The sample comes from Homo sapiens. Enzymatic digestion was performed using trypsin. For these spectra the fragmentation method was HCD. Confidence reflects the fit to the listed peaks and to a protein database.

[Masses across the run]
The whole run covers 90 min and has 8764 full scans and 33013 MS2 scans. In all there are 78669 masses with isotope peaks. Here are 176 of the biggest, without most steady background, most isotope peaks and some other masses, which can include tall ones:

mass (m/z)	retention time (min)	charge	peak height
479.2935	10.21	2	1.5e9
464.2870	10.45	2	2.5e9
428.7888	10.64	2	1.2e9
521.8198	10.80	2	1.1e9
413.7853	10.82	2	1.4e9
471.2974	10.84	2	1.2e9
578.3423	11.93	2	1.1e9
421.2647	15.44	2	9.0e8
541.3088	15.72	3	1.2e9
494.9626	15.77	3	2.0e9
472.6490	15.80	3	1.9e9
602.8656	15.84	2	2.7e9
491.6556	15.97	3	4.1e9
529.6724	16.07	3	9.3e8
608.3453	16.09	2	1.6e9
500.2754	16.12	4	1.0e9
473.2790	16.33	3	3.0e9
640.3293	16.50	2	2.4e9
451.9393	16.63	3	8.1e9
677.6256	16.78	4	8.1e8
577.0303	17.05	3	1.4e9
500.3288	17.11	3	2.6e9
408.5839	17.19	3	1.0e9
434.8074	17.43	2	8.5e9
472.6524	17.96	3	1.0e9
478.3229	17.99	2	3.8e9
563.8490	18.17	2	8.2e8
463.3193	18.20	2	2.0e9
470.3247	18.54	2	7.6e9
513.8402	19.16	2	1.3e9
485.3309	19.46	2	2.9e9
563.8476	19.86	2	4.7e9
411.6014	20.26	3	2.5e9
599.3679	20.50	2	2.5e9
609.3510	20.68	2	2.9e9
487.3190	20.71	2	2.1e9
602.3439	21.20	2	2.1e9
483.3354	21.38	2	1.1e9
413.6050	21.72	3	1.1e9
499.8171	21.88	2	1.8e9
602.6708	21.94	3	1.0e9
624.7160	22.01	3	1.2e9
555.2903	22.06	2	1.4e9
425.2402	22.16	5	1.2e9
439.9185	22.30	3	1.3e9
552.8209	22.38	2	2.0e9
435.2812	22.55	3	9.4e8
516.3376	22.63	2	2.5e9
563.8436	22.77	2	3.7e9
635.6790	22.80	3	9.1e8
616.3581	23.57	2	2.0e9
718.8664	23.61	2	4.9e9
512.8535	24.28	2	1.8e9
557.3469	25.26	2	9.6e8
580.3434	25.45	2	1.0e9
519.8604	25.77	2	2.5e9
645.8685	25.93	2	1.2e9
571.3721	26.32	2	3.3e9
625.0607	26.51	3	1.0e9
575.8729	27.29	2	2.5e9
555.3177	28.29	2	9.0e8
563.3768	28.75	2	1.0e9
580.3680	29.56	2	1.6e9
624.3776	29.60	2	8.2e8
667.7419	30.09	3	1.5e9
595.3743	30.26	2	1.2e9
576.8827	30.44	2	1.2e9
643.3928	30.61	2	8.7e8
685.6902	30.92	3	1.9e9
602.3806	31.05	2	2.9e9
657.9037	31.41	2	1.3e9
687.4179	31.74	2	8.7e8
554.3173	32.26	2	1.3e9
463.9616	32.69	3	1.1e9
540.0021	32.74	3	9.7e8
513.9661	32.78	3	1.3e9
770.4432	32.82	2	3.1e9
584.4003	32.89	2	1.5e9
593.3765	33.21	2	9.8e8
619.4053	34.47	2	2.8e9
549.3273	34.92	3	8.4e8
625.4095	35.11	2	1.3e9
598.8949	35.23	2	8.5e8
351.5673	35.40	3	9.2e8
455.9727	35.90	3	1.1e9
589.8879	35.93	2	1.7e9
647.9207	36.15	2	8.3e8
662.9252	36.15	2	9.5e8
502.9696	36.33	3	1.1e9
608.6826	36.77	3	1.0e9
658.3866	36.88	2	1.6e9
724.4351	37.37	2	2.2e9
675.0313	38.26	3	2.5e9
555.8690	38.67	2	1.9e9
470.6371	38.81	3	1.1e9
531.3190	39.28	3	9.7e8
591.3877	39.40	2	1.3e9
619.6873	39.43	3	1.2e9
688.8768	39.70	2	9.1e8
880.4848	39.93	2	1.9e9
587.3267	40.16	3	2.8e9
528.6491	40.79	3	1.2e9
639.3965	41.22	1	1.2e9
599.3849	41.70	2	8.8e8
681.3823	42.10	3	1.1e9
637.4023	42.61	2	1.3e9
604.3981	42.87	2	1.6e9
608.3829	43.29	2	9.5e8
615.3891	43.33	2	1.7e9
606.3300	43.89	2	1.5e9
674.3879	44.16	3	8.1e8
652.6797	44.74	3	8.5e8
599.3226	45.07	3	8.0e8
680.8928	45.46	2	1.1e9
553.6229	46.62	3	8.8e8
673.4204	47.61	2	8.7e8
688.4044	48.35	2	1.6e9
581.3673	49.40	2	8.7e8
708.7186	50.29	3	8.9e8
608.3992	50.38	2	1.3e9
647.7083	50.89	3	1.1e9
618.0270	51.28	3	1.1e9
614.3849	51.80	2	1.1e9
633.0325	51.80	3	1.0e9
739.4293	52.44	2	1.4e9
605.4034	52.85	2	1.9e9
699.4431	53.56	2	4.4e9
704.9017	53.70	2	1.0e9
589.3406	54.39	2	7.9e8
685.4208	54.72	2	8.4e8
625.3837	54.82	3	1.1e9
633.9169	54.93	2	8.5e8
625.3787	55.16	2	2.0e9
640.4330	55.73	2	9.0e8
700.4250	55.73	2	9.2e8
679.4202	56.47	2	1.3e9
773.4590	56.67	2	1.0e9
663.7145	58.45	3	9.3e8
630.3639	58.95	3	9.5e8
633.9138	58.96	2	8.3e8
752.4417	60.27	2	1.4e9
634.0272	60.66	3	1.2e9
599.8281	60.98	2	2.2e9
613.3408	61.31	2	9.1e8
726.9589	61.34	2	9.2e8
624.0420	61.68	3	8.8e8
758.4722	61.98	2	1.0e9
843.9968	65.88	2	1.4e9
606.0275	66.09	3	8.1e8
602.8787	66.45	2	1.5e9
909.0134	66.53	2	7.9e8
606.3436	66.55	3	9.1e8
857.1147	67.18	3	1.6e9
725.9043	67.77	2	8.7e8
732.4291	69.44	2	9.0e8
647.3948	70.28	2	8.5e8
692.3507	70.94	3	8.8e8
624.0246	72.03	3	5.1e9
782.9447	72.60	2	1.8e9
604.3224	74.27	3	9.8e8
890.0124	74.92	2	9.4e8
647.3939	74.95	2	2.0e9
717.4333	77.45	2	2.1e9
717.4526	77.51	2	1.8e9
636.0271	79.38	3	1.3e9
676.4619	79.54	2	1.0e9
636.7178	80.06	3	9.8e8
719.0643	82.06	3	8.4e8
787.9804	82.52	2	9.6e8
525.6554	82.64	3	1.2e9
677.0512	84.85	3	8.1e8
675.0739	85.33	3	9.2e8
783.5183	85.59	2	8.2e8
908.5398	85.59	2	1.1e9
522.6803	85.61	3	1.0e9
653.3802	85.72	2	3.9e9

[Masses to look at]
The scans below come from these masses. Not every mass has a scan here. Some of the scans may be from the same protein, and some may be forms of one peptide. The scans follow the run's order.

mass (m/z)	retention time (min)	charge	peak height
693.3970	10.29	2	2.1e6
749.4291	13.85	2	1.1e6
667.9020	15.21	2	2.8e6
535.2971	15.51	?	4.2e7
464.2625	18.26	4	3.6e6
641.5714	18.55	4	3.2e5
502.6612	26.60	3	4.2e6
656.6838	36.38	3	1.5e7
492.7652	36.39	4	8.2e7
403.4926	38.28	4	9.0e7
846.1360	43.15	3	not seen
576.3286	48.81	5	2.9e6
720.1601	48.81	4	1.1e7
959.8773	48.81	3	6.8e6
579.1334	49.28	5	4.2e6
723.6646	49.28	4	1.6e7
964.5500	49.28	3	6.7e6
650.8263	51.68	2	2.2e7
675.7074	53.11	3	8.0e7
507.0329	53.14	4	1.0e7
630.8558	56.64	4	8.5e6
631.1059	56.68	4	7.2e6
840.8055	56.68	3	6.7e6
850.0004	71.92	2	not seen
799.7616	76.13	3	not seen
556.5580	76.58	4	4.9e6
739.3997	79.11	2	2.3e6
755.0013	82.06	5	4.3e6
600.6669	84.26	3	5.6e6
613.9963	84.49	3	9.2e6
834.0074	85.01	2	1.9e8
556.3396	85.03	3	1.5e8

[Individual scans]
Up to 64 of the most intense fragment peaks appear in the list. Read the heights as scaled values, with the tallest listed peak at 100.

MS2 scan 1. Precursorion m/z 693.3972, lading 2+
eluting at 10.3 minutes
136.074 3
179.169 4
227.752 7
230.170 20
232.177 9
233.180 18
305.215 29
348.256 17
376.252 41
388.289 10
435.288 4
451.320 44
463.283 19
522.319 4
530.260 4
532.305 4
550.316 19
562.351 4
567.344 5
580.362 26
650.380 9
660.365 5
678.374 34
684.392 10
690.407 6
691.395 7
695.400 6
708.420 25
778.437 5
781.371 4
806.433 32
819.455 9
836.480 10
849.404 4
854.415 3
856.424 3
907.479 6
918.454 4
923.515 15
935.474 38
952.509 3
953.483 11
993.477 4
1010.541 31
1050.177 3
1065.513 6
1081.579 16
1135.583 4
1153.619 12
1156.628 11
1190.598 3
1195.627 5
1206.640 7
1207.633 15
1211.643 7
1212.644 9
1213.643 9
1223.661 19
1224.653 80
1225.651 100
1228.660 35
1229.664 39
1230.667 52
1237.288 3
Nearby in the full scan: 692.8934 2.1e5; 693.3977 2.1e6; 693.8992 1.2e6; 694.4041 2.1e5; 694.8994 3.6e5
Candidate: (tmtpro)-ASSQQEK(tmtpro) (99%)
Source protein: LIM domain and actin-binding protein 1 (LIMA1, Q9UHB6)
Ion assignments:
305.215,cleaved tag
348.256,a1
376.252,b1
435.288,a2
451.320,y1
463.283,b2
522.319,a3
532.305,b3-H2O
550.316,b3
562.351,y2-H2O
580.362,y2
650.380,a4
660.365,b4-H2O
678.374,b4
684.392,precursor-H2O^2+
690.407,y3-H2O
691.395,y3-NH3
708.420,y3
778.437,a5
806.433,b5
819.455,y4-NH3
836.480,y4
907.479,a6
918.454,b6-NH3
923.515,y5
935.474,b6
1010.541,y6

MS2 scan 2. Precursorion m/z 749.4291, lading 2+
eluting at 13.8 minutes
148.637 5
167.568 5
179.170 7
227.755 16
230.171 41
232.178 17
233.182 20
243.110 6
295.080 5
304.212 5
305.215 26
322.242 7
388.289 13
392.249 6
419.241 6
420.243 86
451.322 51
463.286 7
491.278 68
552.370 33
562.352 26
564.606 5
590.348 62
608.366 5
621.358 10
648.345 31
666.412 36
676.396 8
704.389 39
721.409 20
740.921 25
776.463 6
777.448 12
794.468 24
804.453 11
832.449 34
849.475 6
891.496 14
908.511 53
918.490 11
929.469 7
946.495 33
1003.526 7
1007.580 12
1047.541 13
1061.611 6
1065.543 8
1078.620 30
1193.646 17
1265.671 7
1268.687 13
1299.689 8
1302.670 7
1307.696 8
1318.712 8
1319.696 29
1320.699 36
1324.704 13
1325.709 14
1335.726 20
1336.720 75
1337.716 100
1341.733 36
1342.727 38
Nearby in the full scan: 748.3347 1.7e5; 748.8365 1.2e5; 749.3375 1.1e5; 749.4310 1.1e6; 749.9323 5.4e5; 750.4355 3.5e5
Candidate: (tmtpro)-DAVNQNTK(tmtpro) (99%)
Source protein: Eukaryotic elongation factor 2 kinase (EEF2K, O00418)
Ion assignments:
243.110,internal NQ
305.215,cleaved tag
392.249,a1
420.243,b1
451.322,y1
463.286,a2
491.278,b2
552.370,y2
562.352,a3
590.348,b3
666.412,y3
676.396,a4
704.389,b4
740.921,precursor-NH3^2+
776.463,y4-H2O
777.448,y4-NH3
794.468,y4
804.453,a5
832.449,b5
891.496,y5-NH3
908.511,y5
929.469,b6-NH3
946.495,b6
1007.580,y6
1047.541,b7
1078.620,y7

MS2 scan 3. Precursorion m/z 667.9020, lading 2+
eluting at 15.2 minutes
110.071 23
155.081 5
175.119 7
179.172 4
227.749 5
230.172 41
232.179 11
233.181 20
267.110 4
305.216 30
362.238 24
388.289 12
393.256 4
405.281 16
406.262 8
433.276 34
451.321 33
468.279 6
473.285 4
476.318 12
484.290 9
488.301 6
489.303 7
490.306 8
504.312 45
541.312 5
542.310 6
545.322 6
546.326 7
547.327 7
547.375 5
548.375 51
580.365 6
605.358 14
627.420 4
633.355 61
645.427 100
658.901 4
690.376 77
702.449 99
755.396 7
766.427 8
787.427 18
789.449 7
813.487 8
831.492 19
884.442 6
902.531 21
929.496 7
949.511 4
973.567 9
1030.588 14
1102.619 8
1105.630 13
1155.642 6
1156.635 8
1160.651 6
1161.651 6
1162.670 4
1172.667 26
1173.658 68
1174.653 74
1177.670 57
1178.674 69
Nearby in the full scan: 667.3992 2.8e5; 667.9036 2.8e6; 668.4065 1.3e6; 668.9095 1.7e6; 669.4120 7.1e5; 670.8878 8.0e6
Candidate: (tmtpro)-GAAEGPPK(tmtpro) (99%)
Source protein: Protein PRRC2A (PRRC2A, P48634)
Ion assignments:
155.081,internal GP
305.216,cleaved tag
362.238,b1
405.281,a2
433.276,b2
451.321,y1
476.318,a3
504.312,b3
548.375,y2
605.358,a4
627.420,y3-H2O
633.355,b4
645.427,y3
658.901,precursor-H2O^2+
690.376,b5
702.449,y4
787.427,b6
813.487,y5-H2O
831.492,y5
902.531,y6
973.567,y7

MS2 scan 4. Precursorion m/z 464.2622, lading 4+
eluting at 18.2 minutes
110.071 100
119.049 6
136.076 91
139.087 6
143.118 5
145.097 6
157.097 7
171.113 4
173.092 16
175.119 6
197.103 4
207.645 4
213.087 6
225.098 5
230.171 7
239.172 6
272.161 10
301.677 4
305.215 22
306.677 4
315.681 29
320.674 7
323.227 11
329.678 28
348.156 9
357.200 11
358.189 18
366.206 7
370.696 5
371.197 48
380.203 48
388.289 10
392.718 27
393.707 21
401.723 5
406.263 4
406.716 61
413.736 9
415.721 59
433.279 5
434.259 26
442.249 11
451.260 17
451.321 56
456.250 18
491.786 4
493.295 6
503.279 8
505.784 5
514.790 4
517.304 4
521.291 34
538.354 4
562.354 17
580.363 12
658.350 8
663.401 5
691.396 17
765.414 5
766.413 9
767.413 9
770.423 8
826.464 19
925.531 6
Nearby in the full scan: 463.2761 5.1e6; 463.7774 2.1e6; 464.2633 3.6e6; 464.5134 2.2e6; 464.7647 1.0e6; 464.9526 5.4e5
Candidate: (tmtpro)-ESHTAVVYT(-h2o)EK(tmtpro) (85%)
Source protein: Host cell factor 1 (HCFC1, P51610)
Ion assignments:
110.071,imm. H
136.076,imm. Y
143.118,internal AV-CO
145.097,internal TA-CO
171.113,internal AV
173.092,internal TA
197.103,internal SH-CO
213.087,internal T(-h2o)E
225.098,internal SH
272.161,internal TAV
305.215,cleaved tag
320.674,b3-H2O^2+
329.678,b3^2+
371.197,b4-H2O^2+
380.203,b4^2+
406.263,a1
406.716,b5-H2O^2+
413.736,y4^2+
415.721,b5^2+
434.259,b1
451.321,y1
456.250,b6-H2O^2+
493.295,a2
503.279,b2-H2O
505.784,b7-H2O^2+
514.790,b7^2+
521.291,b2
562.354,y2-H2O
580.363,y2
658.350,b3
663.401,y3
826.464,y4
925.531,y5

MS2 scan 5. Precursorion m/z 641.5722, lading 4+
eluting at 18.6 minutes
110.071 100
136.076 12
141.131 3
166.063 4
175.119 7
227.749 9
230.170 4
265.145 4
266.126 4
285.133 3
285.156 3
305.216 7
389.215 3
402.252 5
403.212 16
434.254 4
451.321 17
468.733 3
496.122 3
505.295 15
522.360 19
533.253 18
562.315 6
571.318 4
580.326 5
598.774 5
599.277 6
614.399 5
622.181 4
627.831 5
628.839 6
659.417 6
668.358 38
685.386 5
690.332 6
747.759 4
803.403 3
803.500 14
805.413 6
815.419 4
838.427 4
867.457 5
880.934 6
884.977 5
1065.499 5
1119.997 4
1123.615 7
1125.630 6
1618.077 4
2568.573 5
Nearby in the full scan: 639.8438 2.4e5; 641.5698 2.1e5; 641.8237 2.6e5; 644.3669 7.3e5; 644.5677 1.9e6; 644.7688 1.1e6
Candidate: (tmtpro)-EAYHMEMISHQENHAK(tmtpro) (99%)
Source protein: Coiled-coil domain-containing protein 18 (CCDC18, Q5T9S5)
Ion assignments:
110.071,imm. H
136.076,imm. Y
266.126,internal HQ
305.216,cleaved tag
403.212,b4^2+
434.254,b1
451.321,y1
468.733,b5^2+
505.295,b2
522.360,y2
533.253,b6^2+
598.774,b7^2+
599.277,b7^2+ M+1
627.831,y8^2+
659.417,y3
668.358,b3
805.413,b4
1065.499,b6

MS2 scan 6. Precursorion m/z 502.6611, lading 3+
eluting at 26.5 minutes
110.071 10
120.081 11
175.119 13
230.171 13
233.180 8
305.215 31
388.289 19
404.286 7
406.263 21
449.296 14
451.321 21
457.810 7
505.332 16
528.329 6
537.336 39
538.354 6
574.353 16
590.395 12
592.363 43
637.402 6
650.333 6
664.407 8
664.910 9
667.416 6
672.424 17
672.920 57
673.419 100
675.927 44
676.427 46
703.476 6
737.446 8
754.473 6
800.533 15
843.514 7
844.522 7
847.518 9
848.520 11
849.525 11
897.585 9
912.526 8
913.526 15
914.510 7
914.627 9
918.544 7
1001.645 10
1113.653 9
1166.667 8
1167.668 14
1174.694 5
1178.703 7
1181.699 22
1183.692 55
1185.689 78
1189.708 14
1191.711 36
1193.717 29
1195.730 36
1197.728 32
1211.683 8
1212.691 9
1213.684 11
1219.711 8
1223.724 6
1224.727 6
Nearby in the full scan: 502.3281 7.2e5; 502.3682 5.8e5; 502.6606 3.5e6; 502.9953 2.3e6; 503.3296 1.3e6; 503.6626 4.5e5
Candidate: (tmtpro)-TVSPPIRK(tmtpro) (95%)
Source protein: LIM domain and actin-binding protein 1 (LIMA1, Q9UHB6)
Ion assignments:
305.215,cleaved tag
406.263,b1
449.296,y5-NH3^2+
451.321,y1
457.810,y5^2+
505.332,b2
528.329,b7^2+
574.353,b3-H2O
590.395,y2-NH3
592.363,b3
703.476,y3-NH3
800.533,y4-NH3
897.585,y5-NH3
1001.645,y6

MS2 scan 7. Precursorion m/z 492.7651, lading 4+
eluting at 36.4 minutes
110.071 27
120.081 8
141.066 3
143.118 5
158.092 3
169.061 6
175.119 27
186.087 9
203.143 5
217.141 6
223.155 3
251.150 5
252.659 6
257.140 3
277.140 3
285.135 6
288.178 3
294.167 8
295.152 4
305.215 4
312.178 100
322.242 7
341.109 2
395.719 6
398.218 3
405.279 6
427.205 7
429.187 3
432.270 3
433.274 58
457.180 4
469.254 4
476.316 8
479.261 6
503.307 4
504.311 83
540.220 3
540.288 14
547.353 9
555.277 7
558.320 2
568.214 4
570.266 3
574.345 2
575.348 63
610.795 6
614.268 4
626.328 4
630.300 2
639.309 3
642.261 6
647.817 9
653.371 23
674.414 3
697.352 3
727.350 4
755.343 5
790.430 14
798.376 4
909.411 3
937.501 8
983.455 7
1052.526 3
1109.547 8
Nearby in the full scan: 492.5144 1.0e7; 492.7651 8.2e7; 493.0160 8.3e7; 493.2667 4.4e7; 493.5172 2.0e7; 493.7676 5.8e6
Candidate: (tmtpro)-QAAVGQGDFHLLDHR (99%)
Source protein: Protein SCO2 homolog, mitochondrial (SCO2, O43819)
Ion assignments:
110.071,imm. H
120.081,imm. F
158.092,y1-NH3
175.119,y1
186.087,internal GQ
223.155,internal HL-CO
251.150,internal HL
257.140,internal FH-CO
285.135,internal FH
294.167,y2-H2O
295.152,y2-NH3
305.215,cleaved tag
312.178,y2
395.719,y6^2+
398.218,internal FHL
405.279,a1
427.205,y3
433.274,b1
457.180,internal GDFH
469.254,y7^2+
476.316,a2
479.261,internal HLLD
504.311,b2
540.288,y4
547.353,a3
555.277,y9^2+
558.320,b3-NH3
575.348,b3
610.795,y10-NH3^2+
639.309,y11-NH3^2+
647.817,y11^2+
653.371,y5
674.414,b4
697.352,y12^2+
790.430,y6
937.501,y7
1052.526,y8
1109.547,y9

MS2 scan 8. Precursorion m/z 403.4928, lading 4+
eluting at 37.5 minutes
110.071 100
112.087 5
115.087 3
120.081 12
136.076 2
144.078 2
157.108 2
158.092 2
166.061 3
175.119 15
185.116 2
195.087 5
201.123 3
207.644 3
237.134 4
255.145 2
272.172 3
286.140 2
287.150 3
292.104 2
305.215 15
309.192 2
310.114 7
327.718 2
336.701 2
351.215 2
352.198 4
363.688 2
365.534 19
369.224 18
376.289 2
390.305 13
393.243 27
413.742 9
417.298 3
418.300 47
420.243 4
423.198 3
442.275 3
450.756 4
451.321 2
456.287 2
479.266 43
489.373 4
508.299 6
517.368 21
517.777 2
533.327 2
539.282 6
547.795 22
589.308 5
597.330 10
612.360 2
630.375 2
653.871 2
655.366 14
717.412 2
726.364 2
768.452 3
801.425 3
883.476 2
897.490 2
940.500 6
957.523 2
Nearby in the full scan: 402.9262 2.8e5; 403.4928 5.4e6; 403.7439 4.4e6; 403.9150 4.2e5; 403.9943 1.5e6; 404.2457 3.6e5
Candidate: (tmtpro)-LVHGDIFRPPR (99%)
Source protein: Transmembrane 9 superfamily member 2 (TM9SF2, Q99805)
Ion assignments:
110.071,imm. H
112.087,imm. R-NH3
120.081,imm. F
157.108,y1-H2O
158.092,y1-NH3
175.119,y1
185.116,y3^2+
195.087,internal HG
237.134,internal VH
255.145,y2-NH3
272.172,y2
286.140,internal GDI
305.215,cleaved tag
310.114,internal HGD
327.718,b3^2+
336.701,y5^2+
351.215,y3-H2O
352.198,y3-NH3
365.534,y9^3+
369.224,y3
390.305,a1
393.243,y6^2+
413.742,b5^2+
418.300,b1
423.198,internal HGDI
450.756,y7^2+
479.266,y8^2+
489.373,a2
508.299,y4-NH3
517.368,b2
539.282,y9-NH3^2+
547.795,y9^2+
597.330,y10^2+
655.366,y5-NH3
768.452,y6-NH3
883.476,y7-NH3
940.500,y8-NH3
957.523,y8

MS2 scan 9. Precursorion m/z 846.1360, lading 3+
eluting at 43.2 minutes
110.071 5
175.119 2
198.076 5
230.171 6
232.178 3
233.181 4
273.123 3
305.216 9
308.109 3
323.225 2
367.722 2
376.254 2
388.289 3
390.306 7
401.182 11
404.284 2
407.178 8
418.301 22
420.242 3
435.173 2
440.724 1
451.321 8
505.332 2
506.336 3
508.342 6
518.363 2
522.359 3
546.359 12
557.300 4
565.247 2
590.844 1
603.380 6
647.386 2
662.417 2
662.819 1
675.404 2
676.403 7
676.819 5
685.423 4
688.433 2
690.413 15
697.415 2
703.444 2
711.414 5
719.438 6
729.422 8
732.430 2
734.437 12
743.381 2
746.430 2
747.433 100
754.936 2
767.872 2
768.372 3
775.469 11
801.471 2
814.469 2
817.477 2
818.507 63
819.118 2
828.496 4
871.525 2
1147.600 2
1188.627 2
Candidate: (tmtpro)-DK(tmtpro)PGSSLQSFM(ox)PEGK(tmtpro) (90%)
Source protein: SHC SH2 domain-binding protein 1 (SHCBP1, Q8NEM2)
Ion assignments:
305.216,cleaved tag
367.722,y4^2+
420.242,b1
451.321,y1
508.342,y2
590.844,b6^2+
647.386,b7^2+
711.414,b8^2+
734.437,y4
754.936,b9^2+
817.477,y5-CH4SO

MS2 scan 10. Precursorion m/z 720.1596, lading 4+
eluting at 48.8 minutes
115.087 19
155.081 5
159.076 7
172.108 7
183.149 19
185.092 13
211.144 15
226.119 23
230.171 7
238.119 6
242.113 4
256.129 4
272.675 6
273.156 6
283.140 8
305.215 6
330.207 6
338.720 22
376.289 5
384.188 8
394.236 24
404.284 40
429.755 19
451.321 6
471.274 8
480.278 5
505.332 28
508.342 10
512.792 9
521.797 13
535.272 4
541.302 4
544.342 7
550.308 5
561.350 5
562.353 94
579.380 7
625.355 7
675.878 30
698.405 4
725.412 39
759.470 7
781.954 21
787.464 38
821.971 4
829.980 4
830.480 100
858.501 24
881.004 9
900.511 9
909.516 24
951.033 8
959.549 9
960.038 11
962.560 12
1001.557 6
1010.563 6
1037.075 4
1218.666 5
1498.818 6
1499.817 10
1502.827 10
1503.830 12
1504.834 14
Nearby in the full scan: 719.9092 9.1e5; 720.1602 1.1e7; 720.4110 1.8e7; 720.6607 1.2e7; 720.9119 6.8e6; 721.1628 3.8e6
Candidate: (tmtpro)-VTGPQATTGTPLVTMRPASQAGK(tmtpro) (99%)
Source protein: Host cell factor 1 (HCFC1, P51610)
Ion assignments:
155.081,internal GP
159.076,internal TG
183.149,internal PL-CO
211.144,internal PL
226.119,internal PQ
238.119,internal TGP-H2O
256.129,internal TGP
283.140,internal GPQ
305.215,cleaved tag
376.289,a1
384.188,internal TGPQ
404.284,b1
451.321,y1
505.332,b2
508.342,y2
544.342,b3-H2O
562.353,b3
579.380,y3
625.355,y9^2+
675.878,y10^2+
698.405,internal PLVTMR
725.412,y11^2+
759.470,a5
781.954,y12^2+
787.464,b5
821.971,y13-NH3^2+
830.480,y13^2+
858.501,b6
881.004,y14^2+
900.511,y15-H2O^2+
909.516,y15^2+
951.033,y16-H2O^2+
959.549,b7
960.038,y16^2+
962.560,y7
1001.557,y17-H2O^2+
1010.563,y17^2+
1037.075,y18-H2O^2+
1218.666,b10

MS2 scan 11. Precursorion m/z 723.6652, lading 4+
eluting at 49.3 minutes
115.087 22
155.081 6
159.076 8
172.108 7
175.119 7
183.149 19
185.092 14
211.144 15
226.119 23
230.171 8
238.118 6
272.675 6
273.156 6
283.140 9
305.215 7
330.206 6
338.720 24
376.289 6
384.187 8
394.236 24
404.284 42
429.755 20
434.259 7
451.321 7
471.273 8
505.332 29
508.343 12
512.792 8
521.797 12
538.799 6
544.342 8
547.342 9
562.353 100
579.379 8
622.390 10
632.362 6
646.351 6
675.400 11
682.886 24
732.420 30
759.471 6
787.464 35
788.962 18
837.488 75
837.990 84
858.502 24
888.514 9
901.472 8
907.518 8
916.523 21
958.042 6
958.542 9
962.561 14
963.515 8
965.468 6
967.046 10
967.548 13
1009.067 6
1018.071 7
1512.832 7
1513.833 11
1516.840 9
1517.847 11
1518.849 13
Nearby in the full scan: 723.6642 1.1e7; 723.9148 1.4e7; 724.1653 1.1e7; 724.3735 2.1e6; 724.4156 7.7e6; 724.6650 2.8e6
Compared with scan 10, this peptide measures about 14.02 Da heavier. The peaks in common include scan 10's b2, b3, b5, b6, y1, y2, y3 and y7. Moved by the same mass, divided by the ion's charge: scan 10's y9^2+ to 632.362, y10^2+ to 682.886, y11^2+ to 732.420, y12^2+ to 788.962, y13^2+ to 837.488.
Candidate: (tmtpro)-VTGPQATTGTPLVTMR(me)PASQAGK(tmtpro) (85%)
Source protein: Host cell factor 1 (HCFC1, P51610)
Ion assignments:
155.081,internal GP
159.076,internal TG
183.149,internal PL-CO
211.144,internal PL
226.119,internal PQ
283.140,internal GPQ
305.215,cleaved tag
376.289,a1
384.187,internal TGPQ
404.284,b1
451.321,y1
505.332,b2
508.343,y2
544.342,b3-H2O
562.353,b3
579.379,y3
632.362,y9^2+
682.886,y10^2+
732.420,y11^2+
759.471,a5
787.464,b5
788.962,y12^2+
837.488,y13^2+
837.990,y13^2+ M+1
858.502,b6
907.518,y15-H2O^2+
916.523,y15^2+
958.042,y16-H2O^2+
958.542,y16-NH3^2+
962.561,y7
967.046,y16^2+
967.548,y16^2+ M+1
1009.067,y17-NH3^2+

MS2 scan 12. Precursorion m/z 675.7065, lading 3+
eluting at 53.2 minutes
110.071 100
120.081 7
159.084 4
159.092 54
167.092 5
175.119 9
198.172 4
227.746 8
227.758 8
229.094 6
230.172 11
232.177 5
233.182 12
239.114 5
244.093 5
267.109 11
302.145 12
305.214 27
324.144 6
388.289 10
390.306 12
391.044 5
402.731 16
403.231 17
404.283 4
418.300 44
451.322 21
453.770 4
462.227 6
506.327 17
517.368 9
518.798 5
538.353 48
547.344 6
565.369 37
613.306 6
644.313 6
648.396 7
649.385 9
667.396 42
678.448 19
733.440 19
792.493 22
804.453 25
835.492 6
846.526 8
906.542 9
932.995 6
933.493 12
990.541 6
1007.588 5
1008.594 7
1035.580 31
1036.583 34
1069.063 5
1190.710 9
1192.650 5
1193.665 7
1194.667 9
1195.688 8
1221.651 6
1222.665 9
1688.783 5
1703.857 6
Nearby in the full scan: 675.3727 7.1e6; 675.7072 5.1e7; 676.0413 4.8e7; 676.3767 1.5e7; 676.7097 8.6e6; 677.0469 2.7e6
Candidate: (tmtpro)-IFINNEWHESK(tmtpro) (99%)
Source protein: Retinaldehyde dehydrogenase 3 (ALDH1A3, P47895)
Ion assignments:
110.071,imm. H
120.081,imm. F
159.092,imm. W
229.094,internal NN
239.114,internal HE-CO
244.093,internal NE
267.109,internal HE
305.214,cleaved tag
324.144,internal WH
390.306,a1
402.731,y4^2+
418.300,b1
451.322,y1
538.353,y2
565.369,b2
649.385,y3-H2O
667.396,y3
678.448,b3
792.493,b4
804.453,y4
906.542,b5
990.541,y5
1007.588,a6
1035.580,b6
1036.583,b6 M+1
1193.665,a7
1194.667,a7 M+1
1221.651,b7

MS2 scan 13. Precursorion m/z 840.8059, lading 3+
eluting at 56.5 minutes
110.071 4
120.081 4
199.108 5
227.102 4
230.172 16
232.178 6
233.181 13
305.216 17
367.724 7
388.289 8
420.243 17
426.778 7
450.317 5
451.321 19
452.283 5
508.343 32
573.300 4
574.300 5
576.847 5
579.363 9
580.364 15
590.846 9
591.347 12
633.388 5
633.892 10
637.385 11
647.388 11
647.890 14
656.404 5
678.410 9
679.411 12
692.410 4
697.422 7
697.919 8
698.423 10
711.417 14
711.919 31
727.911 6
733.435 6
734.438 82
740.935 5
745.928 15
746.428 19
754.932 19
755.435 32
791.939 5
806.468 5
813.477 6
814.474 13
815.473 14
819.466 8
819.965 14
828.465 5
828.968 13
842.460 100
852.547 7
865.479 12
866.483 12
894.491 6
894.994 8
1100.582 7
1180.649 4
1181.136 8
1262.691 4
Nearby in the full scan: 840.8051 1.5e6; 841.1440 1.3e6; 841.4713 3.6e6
Relative to scan 9, this peptide measures about 15.99 Da lighter. Shared peaks include that scan's b6^2+, b7^2+, b8^2+, b9^2+, y1, y2, y4 and y4^2+.
Candidate: (tmtpro)-DK(tmtpro)PGSSLQSFMPEGK(tmtpro) (99%)
Source protein: SHC SH2 domain-binding protein 1 (SHCBP1, Q8NEM2)
Ion assignments:
120.081,imm. F
305.216,cleaved tag
367.724,y4^2+
420.243,b1
426.778,b2^2+
451.321,y1
508.343,y2
590.846,b6^2+
591.347,b6^2+ M+1
637.385,y3
647.388,b7^2+
647.890,b7^2+ M+1
711.417,b8^2+
734.438,y4
745.928,b9-H2O^2+
746.428,b9-H2O^2+ M+1
754.932,b9^2+
755.435,b9^2+ M+1
819.466,b10-H2O^2+
819.965,b10-H2O^2+ M+1
828.465,b10^2+
852.547,b2
865.479,y5
866.483,y5 M+1

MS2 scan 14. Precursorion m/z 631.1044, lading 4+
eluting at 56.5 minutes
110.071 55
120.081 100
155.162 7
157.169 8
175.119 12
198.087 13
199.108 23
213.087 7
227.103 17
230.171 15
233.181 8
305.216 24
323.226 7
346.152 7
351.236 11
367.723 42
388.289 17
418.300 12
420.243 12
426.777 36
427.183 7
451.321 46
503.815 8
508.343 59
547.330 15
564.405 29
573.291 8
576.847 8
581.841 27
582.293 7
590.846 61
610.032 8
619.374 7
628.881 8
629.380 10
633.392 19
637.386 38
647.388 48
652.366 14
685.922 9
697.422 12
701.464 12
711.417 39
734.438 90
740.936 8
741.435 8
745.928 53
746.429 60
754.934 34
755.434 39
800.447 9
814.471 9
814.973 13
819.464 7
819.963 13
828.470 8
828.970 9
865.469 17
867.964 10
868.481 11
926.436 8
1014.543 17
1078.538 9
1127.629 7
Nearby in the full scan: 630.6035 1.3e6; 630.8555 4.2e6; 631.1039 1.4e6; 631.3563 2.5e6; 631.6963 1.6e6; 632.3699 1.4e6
Candidate: (tmtpro)-DK(tmtpro)PGSSLQSFMPEGK(tmtpro) at M+1 (99%)
Source protein: SHC SH2 domain-binding protein 1 (SHCBP1, Q8NEM2)
Ion assignments:
120.081,imm. F
199.108,internal PE-CO
227.103,internal PE
305.216,cleaved tag
367.723,y4^2+
420.243,b1
426.777,b2^2+
451.321,y1
503.815,b4^2+
508.343,y2
547.330,b5^2+
581.841,b6-H2O^2+
590.846,b6^2+
619.374,y3-H2O
637.386,y3
647.388,b7^2+
711.417,b8^2+
734.438,y4
745.928,b9-H2O^2+
746.429,b9-H2O^2+ M+1
754.934,b9^2+
755.434,b9^2+ M+1
819.464,b10-H2O^2+
819.963,b10-NH3^2+
828.470,b10^2+
828.970,b10^2+ M+1

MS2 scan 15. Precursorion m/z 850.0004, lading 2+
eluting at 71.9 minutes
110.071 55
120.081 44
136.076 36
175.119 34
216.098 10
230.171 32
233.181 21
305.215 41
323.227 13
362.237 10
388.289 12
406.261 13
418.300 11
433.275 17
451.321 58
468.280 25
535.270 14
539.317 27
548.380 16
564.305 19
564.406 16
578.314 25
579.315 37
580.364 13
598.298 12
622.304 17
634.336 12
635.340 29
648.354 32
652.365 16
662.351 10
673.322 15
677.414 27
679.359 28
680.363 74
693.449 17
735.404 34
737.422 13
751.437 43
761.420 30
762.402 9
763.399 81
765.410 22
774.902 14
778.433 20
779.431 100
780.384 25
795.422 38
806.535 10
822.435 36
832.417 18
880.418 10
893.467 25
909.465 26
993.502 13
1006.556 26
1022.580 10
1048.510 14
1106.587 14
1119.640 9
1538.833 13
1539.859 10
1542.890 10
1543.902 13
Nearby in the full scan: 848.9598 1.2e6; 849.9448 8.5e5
Candidate: (tmtpro)-QW(diox)ELLLEK(tmtpro) (40%)
Source protein: Spectrin alpha chain, non-erythrocytic 1 (SPTAN1, Q13813), if the peptide is right
Ion assignments:
305.215,cleaved tag
433.275,b1
451.321,y1
580.364,y2
693.449,y3
780.384,b3
806.535,y4
893.467,b4
1006.556,b5
1119.640,b6

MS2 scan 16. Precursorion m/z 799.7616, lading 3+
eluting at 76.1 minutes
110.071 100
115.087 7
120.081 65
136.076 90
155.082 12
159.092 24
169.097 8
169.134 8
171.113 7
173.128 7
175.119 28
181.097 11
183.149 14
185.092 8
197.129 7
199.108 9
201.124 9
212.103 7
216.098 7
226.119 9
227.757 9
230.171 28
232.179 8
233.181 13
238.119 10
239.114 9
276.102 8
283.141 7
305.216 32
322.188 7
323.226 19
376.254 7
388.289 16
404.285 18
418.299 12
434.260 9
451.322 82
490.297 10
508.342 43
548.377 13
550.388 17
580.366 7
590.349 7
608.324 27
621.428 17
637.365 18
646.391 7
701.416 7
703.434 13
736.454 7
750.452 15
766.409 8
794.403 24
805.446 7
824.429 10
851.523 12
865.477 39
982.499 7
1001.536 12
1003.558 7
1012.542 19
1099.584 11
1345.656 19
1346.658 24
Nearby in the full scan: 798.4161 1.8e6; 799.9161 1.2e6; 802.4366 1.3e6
Candidate: (tmtpro)-GQFLDFSTM(ox)QATELGK(tmtpro) (99%)
Source protein: Protein PRRC2A (PRRC2A, P48634)
Ion assignments:
120.081,imm. F
305.216,cleaved tag
451.322,y1
490.297,b2
508.342,y2
621.428,y3
637.365,b3
750.452,b4
824.429,y12^2+
851.523,y5
865.477,b5
1012.542,b6
1099.584,b7

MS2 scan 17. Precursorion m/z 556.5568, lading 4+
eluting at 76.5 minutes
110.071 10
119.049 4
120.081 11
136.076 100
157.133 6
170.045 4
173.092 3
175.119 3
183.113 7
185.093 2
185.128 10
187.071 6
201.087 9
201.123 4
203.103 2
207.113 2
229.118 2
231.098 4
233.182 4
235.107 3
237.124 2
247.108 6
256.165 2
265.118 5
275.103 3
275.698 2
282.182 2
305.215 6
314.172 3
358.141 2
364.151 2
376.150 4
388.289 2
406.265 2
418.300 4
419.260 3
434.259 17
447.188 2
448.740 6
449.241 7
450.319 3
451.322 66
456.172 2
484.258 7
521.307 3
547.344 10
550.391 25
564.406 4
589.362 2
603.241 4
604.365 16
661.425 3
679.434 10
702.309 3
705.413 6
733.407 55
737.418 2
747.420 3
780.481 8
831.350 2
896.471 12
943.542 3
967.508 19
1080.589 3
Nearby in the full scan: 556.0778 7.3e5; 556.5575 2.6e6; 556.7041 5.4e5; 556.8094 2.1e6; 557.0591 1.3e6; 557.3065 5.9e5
Candidate: (tmtpro)-ELGEYALAEYTEVK(tmtpro) (99%)
Source protein: Retinaldehyde dehydrogenase 3 (ALDH1A3, P47895)
Ion assignments:
136.076,imm. Y
157.133,internal AL-CO
173.092,internal AE-CO
185.128,internal AL
187.071,internal GE
201.087,internal AE
201.123,internal EV-CO
203.103,internal TE-CO
207.113,internal YA-CO
229.118,internal EV
231.098,internal TE
235.107,internal YA
237.124,internal YT-CO
247.108,internal YT-H2O
256.165,internal ALA
265.118,internal YT
275.698,y2^2+
305.215,cleaved tag
314.172,internal LAE
364.151,internal EYA
406.265,a1
434.259,b1
451.322,y1
547.344,b2
550.391,y2
604.365,b3
661.425,y3-H2O
679.434,y3
705.413,a4
733.407,b4
780.481,y4
896.471,b5
943.542,y5
967.508,b6
1080.589,b7

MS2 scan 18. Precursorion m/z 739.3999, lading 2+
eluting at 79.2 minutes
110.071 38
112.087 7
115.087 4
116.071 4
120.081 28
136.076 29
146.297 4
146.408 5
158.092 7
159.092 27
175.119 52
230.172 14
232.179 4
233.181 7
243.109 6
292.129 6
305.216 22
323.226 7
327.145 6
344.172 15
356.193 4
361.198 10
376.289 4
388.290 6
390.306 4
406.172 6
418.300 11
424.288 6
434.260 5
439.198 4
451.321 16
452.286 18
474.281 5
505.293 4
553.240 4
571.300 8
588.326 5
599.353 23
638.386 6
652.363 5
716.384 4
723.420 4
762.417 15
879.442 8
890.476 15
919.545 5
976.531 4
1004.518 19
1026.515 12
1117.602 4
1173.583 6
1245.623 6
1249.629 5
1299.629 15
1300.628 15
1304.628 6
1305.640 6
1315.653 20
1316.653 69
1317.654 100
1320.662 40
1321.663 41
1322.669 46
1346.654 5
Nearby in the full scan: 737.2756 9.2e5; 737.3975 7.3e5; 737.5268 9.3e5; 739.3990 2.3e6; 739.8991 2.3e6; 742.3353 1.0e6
Candidate: (tmtpro)-FFYQNIWR (99%)
Source protein: SHC SH2 domain-binding protein 1 (SHCBP1, Q8NEM2)
Ion assignments:
112.087,imm. R-NH3
120.081,imm. F
136.076,imm. Y
158.092,y1-NH3
159.092,imm. W
175.119,y1
305.216,cleaved tag
344.172,y2-NH3
356.193,internal QNI
361.198,y2
406.172,internal YQN
424.288,a1
439.198,internal FYQ
452.286,b1
474.281,y3
553.240,internal FYQN
571.300,y4-NH3
588.326,y4
599.353,b2
716.384,y5
762.417,b3
879.442,y6
890.476,b4
1004.518,b5
1026.515,y7
1117.602,b6

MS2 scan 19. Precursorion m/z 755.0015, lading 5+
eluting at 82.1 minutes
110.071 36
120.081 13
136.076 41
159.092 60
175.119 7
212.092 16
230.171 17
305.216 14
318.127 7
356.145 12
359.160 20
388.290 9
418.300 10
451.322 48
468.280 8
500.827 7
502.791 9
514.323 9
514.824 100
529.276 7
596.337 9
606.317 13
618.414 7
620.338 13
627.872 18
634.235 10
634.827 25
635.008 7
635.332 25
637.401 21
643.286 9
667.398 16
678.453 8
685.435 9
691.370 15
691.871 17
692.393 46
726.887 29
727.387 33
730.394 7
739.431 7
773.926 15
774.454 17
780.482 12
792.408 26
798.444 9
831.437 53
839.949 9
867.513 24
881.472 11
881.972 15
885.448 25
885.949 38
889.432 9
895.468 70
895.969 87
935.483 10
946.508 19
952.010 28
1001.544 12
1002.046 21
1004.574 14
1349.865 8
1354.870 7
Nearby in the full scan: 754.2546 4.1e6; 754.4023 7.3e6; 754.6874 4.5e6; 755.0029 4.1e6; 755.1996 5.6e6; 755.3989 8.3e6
Candidate: (tmtpro)-YQK(tmtpro)PEEYDQLVWMAIGHQGDHWK(tmtpro) (99%)
Source protein: Neuropilin-1 (NRP1, O14786)
Ion assignments:
110.071,imm. H
136.076,imm. Y
159.092,imm. W
305.216,cleaved tag
318.127,internal WM
356.145,internal PEE
451.322,y1
468.280,b1
514.824,b3^2+
529.276,y6-NH3^2+
596.337,b2
606.317,y7^2+
627.872,b5^2+
634.235,internal PEEYD
634.827,y8^2+
635.332,y8^2+ M+1
637.401,y2
691.370,y9^2+
691.871,y9^2+ M+1
692.393,b6^2+
726.887,y10^2+
727.387,y10^2+ M+1
773.926,b7^2+
774.454,y3
792.408,y11^2+
831.437,b8^2+
885.448,y12^2+
885.949,y12^2+ M+1
895.468,b9^2+
895.969,b9^2+ M+1
946.508,y5
952.010,b10^2+
1001.544,b11^2+
1002.046,b11^2+ M+1

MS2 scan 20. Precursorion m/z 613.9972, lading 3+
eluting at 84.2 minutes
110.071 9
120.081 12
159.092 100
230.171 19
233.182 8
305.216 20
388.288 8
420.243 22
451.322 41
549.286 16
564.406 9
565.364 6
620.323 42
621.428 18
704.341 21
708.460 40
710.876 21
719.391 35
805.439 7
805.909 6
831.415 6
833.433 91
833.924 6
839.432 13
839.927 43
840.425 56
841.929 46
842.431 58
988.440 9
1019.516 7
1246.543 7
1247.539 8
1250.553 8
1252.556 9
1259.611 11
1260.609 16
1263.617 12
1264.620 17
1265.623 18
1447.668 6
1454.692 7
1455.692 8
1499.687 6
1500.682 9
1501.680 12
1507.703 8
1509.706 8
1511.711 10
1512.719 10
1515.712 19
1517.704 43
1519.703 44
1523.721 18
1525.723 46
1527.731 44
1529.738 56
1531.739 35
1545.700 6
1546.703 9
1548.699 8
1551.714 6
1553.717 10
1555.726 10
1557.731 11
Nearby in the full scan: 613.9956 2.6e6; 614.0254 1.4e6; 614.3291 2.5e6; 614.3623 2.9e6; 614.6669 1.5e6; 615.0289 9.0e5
Candidate: unidentified

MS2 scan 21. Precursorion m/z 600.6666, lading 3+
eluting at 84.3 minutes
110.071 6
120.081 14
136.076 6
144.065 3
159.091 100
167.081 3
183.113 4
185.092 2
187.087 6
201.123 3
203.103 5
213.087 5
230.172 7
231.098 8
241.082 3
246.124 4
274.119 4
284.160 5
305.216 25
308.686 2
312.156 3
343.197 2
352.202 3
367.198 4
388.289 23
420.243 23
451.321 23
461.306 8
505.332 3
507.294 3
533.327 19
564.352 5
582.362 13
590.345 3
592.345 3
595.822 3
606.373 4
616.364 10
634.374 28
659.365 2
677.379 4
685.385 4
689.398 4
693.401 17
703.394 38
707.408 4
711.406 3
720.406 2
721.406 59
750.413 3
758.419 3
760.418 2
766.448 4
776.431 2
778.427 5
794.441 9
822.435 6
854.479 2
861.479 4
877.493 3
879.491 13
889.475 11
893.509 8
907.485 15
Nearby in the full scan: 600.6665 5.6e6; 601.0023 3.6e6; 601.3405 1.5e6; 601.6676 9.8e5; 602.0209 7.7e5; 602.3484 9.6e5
Candidate: (tmtpro)-DLTSWVT(-h2o)EMK(tmtpro) (75%); (tmtpro)-DLTSWVTE(-h2o)MK(tmtpro) (15%)
Positional isomers that this scan does not fully resolve.
Source protein: Spectrin alpha chain, non-erythrocytic 1 (SPTAN1, Q13813)
Ion assignments for the first candidate:
159.091,imm. W
183.113,internal VT(-h2o)
185.092,internal T(-h2o)E-CO
213.087,internal T(-h2o)E
246.124,internal SW-CO
274.119,internal SW
305.216,cleaved tag
312.156,internal VT(-h2o)E
420.243,b1
451.321,y1
505.332,a2
533.327,b2
564.352,y2-H2O
582.362,y2
616.364,b3-H2O
634.374,b3
693.401,y3-H2O
703.394,b4-H2O
711.406,y3
721.406,b4
776.431,y4-H2O
794.441,y4
879.491,a5
889.475,b5-H2O
893.509,y5
907.485,b5

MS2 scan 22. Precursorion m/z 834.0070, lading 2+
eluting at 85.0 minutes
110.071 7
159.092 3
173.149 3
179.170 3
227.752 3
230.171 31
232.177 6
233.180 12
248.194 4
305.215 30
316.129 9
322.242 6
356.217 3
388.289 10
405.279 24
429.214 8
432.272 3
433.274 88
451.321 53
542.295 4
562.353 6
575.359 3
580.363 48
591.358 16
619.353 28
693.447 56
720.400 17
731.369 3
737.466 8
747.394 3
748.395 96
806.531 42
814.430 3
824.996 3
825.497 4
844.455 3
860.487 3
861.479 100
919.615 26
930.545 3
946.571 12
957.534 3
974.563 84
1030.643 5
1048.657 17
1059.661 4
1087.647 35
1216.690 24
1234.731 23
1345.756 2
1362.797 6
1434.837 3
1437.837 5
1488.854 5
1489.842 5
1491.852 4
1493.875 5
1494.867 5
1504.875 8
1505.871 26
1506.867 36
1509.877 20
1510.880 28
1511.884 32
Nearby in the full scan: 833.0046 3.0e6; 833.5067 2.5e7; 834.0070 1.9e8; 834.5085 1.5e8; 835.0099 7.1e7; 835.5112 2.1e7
Candidate: (tmtpro)-QWELLLEK(tmtpro) (99%)
Source protein: Spectrin alpha chain, non-erythrocytic 1 (SPTAN1, Q13813)
Ion assignments:
159.092,imm. W
305.215,cleaved tag
316.129,internal WE
356.217,internal ELL
405.279,a1
429.214,internal WEL
433.274,b1
451.321,y1
542.295,internal WELL
562.353,y2-H2O
580.363,y2
591.358,a2
619.353,b2
693.447,y3
720.400,a3
731.369,b3-NH3
748.395,b3
806.531,y4
824.996,precursor-H2O^2+
825.497,precursor-NH3^2+
844.455,b4-NH3
861.479,b4
919.615,y5
946.571,a5
957.534,b5-NH3
974.563,b5
1030.643,y6-H2O
1048.657,y6
1087.647,b6
1216.690,b7
1234.731,y7

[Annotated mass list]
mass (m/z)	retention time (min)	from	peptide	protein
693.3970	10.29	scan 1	(tmtpro)-ASSQQEK(tmtpro)	LIMA1
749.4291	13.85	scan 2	(tmtpro)-DAVNQNTK(tmtpro)	EEF2K
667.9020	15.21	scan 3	(tmtpro)-GAAEGPPK(tmtpro)	PRRC2A
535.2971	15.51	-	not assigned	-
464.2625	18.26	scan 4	(tmtpro)-ESHTAVVYT(-h2o)EK(tmtpro)	HCFC1
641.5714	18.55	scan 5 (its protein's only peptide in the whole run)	(tmtpro)-EAYHMEMISHQENHAK(tmtpro)	CCDC18 (rests on one peptide)
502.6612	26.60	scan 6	(tmtpro)-TVSPPIRK(tmtpro)	LIMA1
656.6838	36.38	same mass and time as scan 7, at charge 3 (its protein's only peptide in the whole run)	(tmtpro)-QAAVGQGDFHLLDHR	SCO2 (rests on one peptide)
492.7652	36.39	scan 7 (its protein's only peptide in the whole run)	(tmtpro)-QAAVGQGDFHLLDHR	SCO2 (rests on one peptide)
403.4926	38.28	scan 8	(tmtpro)-LVHGDIFRPPR	TM9SF2
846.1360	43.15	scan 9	(tmtpro)-DK(tmtpro)PGSSLQSFM(ox)PEGK(tmtpro)	SHCBP1
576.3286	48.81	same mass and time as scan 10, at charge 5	(tmtpro)-VTGPQATTGTPLVTMRPASQAGK(tmtpro)	HCFC1
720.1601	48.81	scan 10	(tmtpro)-VTGPQATTGTPLVTMRPASQAGK(tmtpro)	HCFC1
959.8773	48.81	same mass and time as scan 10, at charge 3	(tmtpro)-VTGPQATTGTPLVTMRPASQAGK(tmtpro)	HCFC1
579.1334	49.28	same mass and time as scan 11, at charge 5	(tmtpro)-VTGPQATTGTPLVTMR(me)PASQAGK(tmtpro)	HCFC1
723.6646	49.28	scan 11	(tmtpro)-VTGPQATTGTPLVTMR(me)PASQAGK(tmtpro)	HCFC1
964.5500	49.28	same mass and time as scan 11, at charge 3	(tmtpro)-VTGPQATTGTPLVTMR(me)PASQAGK(tmtpro)	HCFC1
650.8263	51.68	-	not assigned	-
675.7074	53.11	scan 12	(tmtpro)-IFINNEWHESK(tmtpro)	ALDH1A3
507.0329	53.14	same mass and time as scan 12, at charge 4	(tmtpro)-IFINNEWHESK(tmtpro)	ALDH1A3
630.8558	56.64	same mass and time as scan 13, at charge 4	(tmtpro)-DK(tmtpro)PGSSLQSFMPEGK(tmtpro)	SHCBP1
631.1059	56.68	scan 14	(tmtpro)-DK(tmtpro)PGSSLQSFMPEGK(tmtpro) at M+1	SHCBP1
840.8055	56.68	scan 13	(tmtpro)-DK(tmtpro)PGSSLQSFMPEGK(tmtpro)	SHCBP1
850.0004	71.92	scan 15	(tmtpro)-QW(diox)ELLLEK(tmtpro) (only a guess)	SPTAN1, if the peptide is right
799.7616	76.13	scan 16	(tmtpro)-GQFLDFSTM(ox)QATELGK(tmtpro)	PRRC2A
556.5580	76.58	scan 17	(tmtpro)-ELGEYALAEYTEVK(tmtpro)	ALDH1A3
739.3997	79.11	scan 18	(tmtpro)-FFYQNIWR	SHCBP1
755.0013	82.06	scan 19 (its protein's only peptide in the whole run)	(tmtpro)-YQK(tmtpro)PEEYDQLVWMAIGHQGDHWK(tmtpro)	NRP1 (rests on one peptide)
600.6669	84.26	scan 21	(tmtpro)-DLTSWVT(-h2o)EMK(tmtpro) (site uncertain)	SPTAN1
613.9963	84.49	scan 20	not assigned	-
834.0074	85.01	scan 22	(tmtpro)-QWELLLEK(tmtpro)	SPTAN1
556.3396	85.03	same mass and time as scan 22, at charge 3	(tmtpro)-QWELLLEK(tmtpro)	SPTAN1

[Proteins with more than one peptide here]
- Scans 1 and 6: 2 peptides of LIM domain and actin-binding protein 1 (LIMA1, Q9UHB6). These scans cover residues 512-518 and 607-614 of its 759 residues.
- Scans 3 and 16: 2 peptides of Protein PRRC2A (PRRC2A, P48634). These scans cover residues 1678-1685 and 1899-1914 of its 2157 residues.
- Scans 4, 10 and 11: 2 peptides of Host cell factor 1 (HCFC1, P51610). These scans cover residues 201-211 and 489-511 of its 2035 residues.
- Scans 9, 13, 14 and 18: 2 peptides of SHC SH2 domain-binding protein 1 (SHCBP1, Q8NEM2). These scans cover residues 50-64 and 200-207 of its 672 residues.
- Scans 12 and 17: 2 peptides of Retinaldehyde dehydrogenase 3 (ALDH1A3, P47895). These scans cover residues 34-44 and 488-501 of its 512 residues.
- Scans 21 and 22: 2 peptides of Spectrin alpha chain, non-erythrocytic 1 (SPTAN1, Q13813). These scans cover residues 130-137 and 372-381 of its 2472 residues. Scan 15 may belong here too.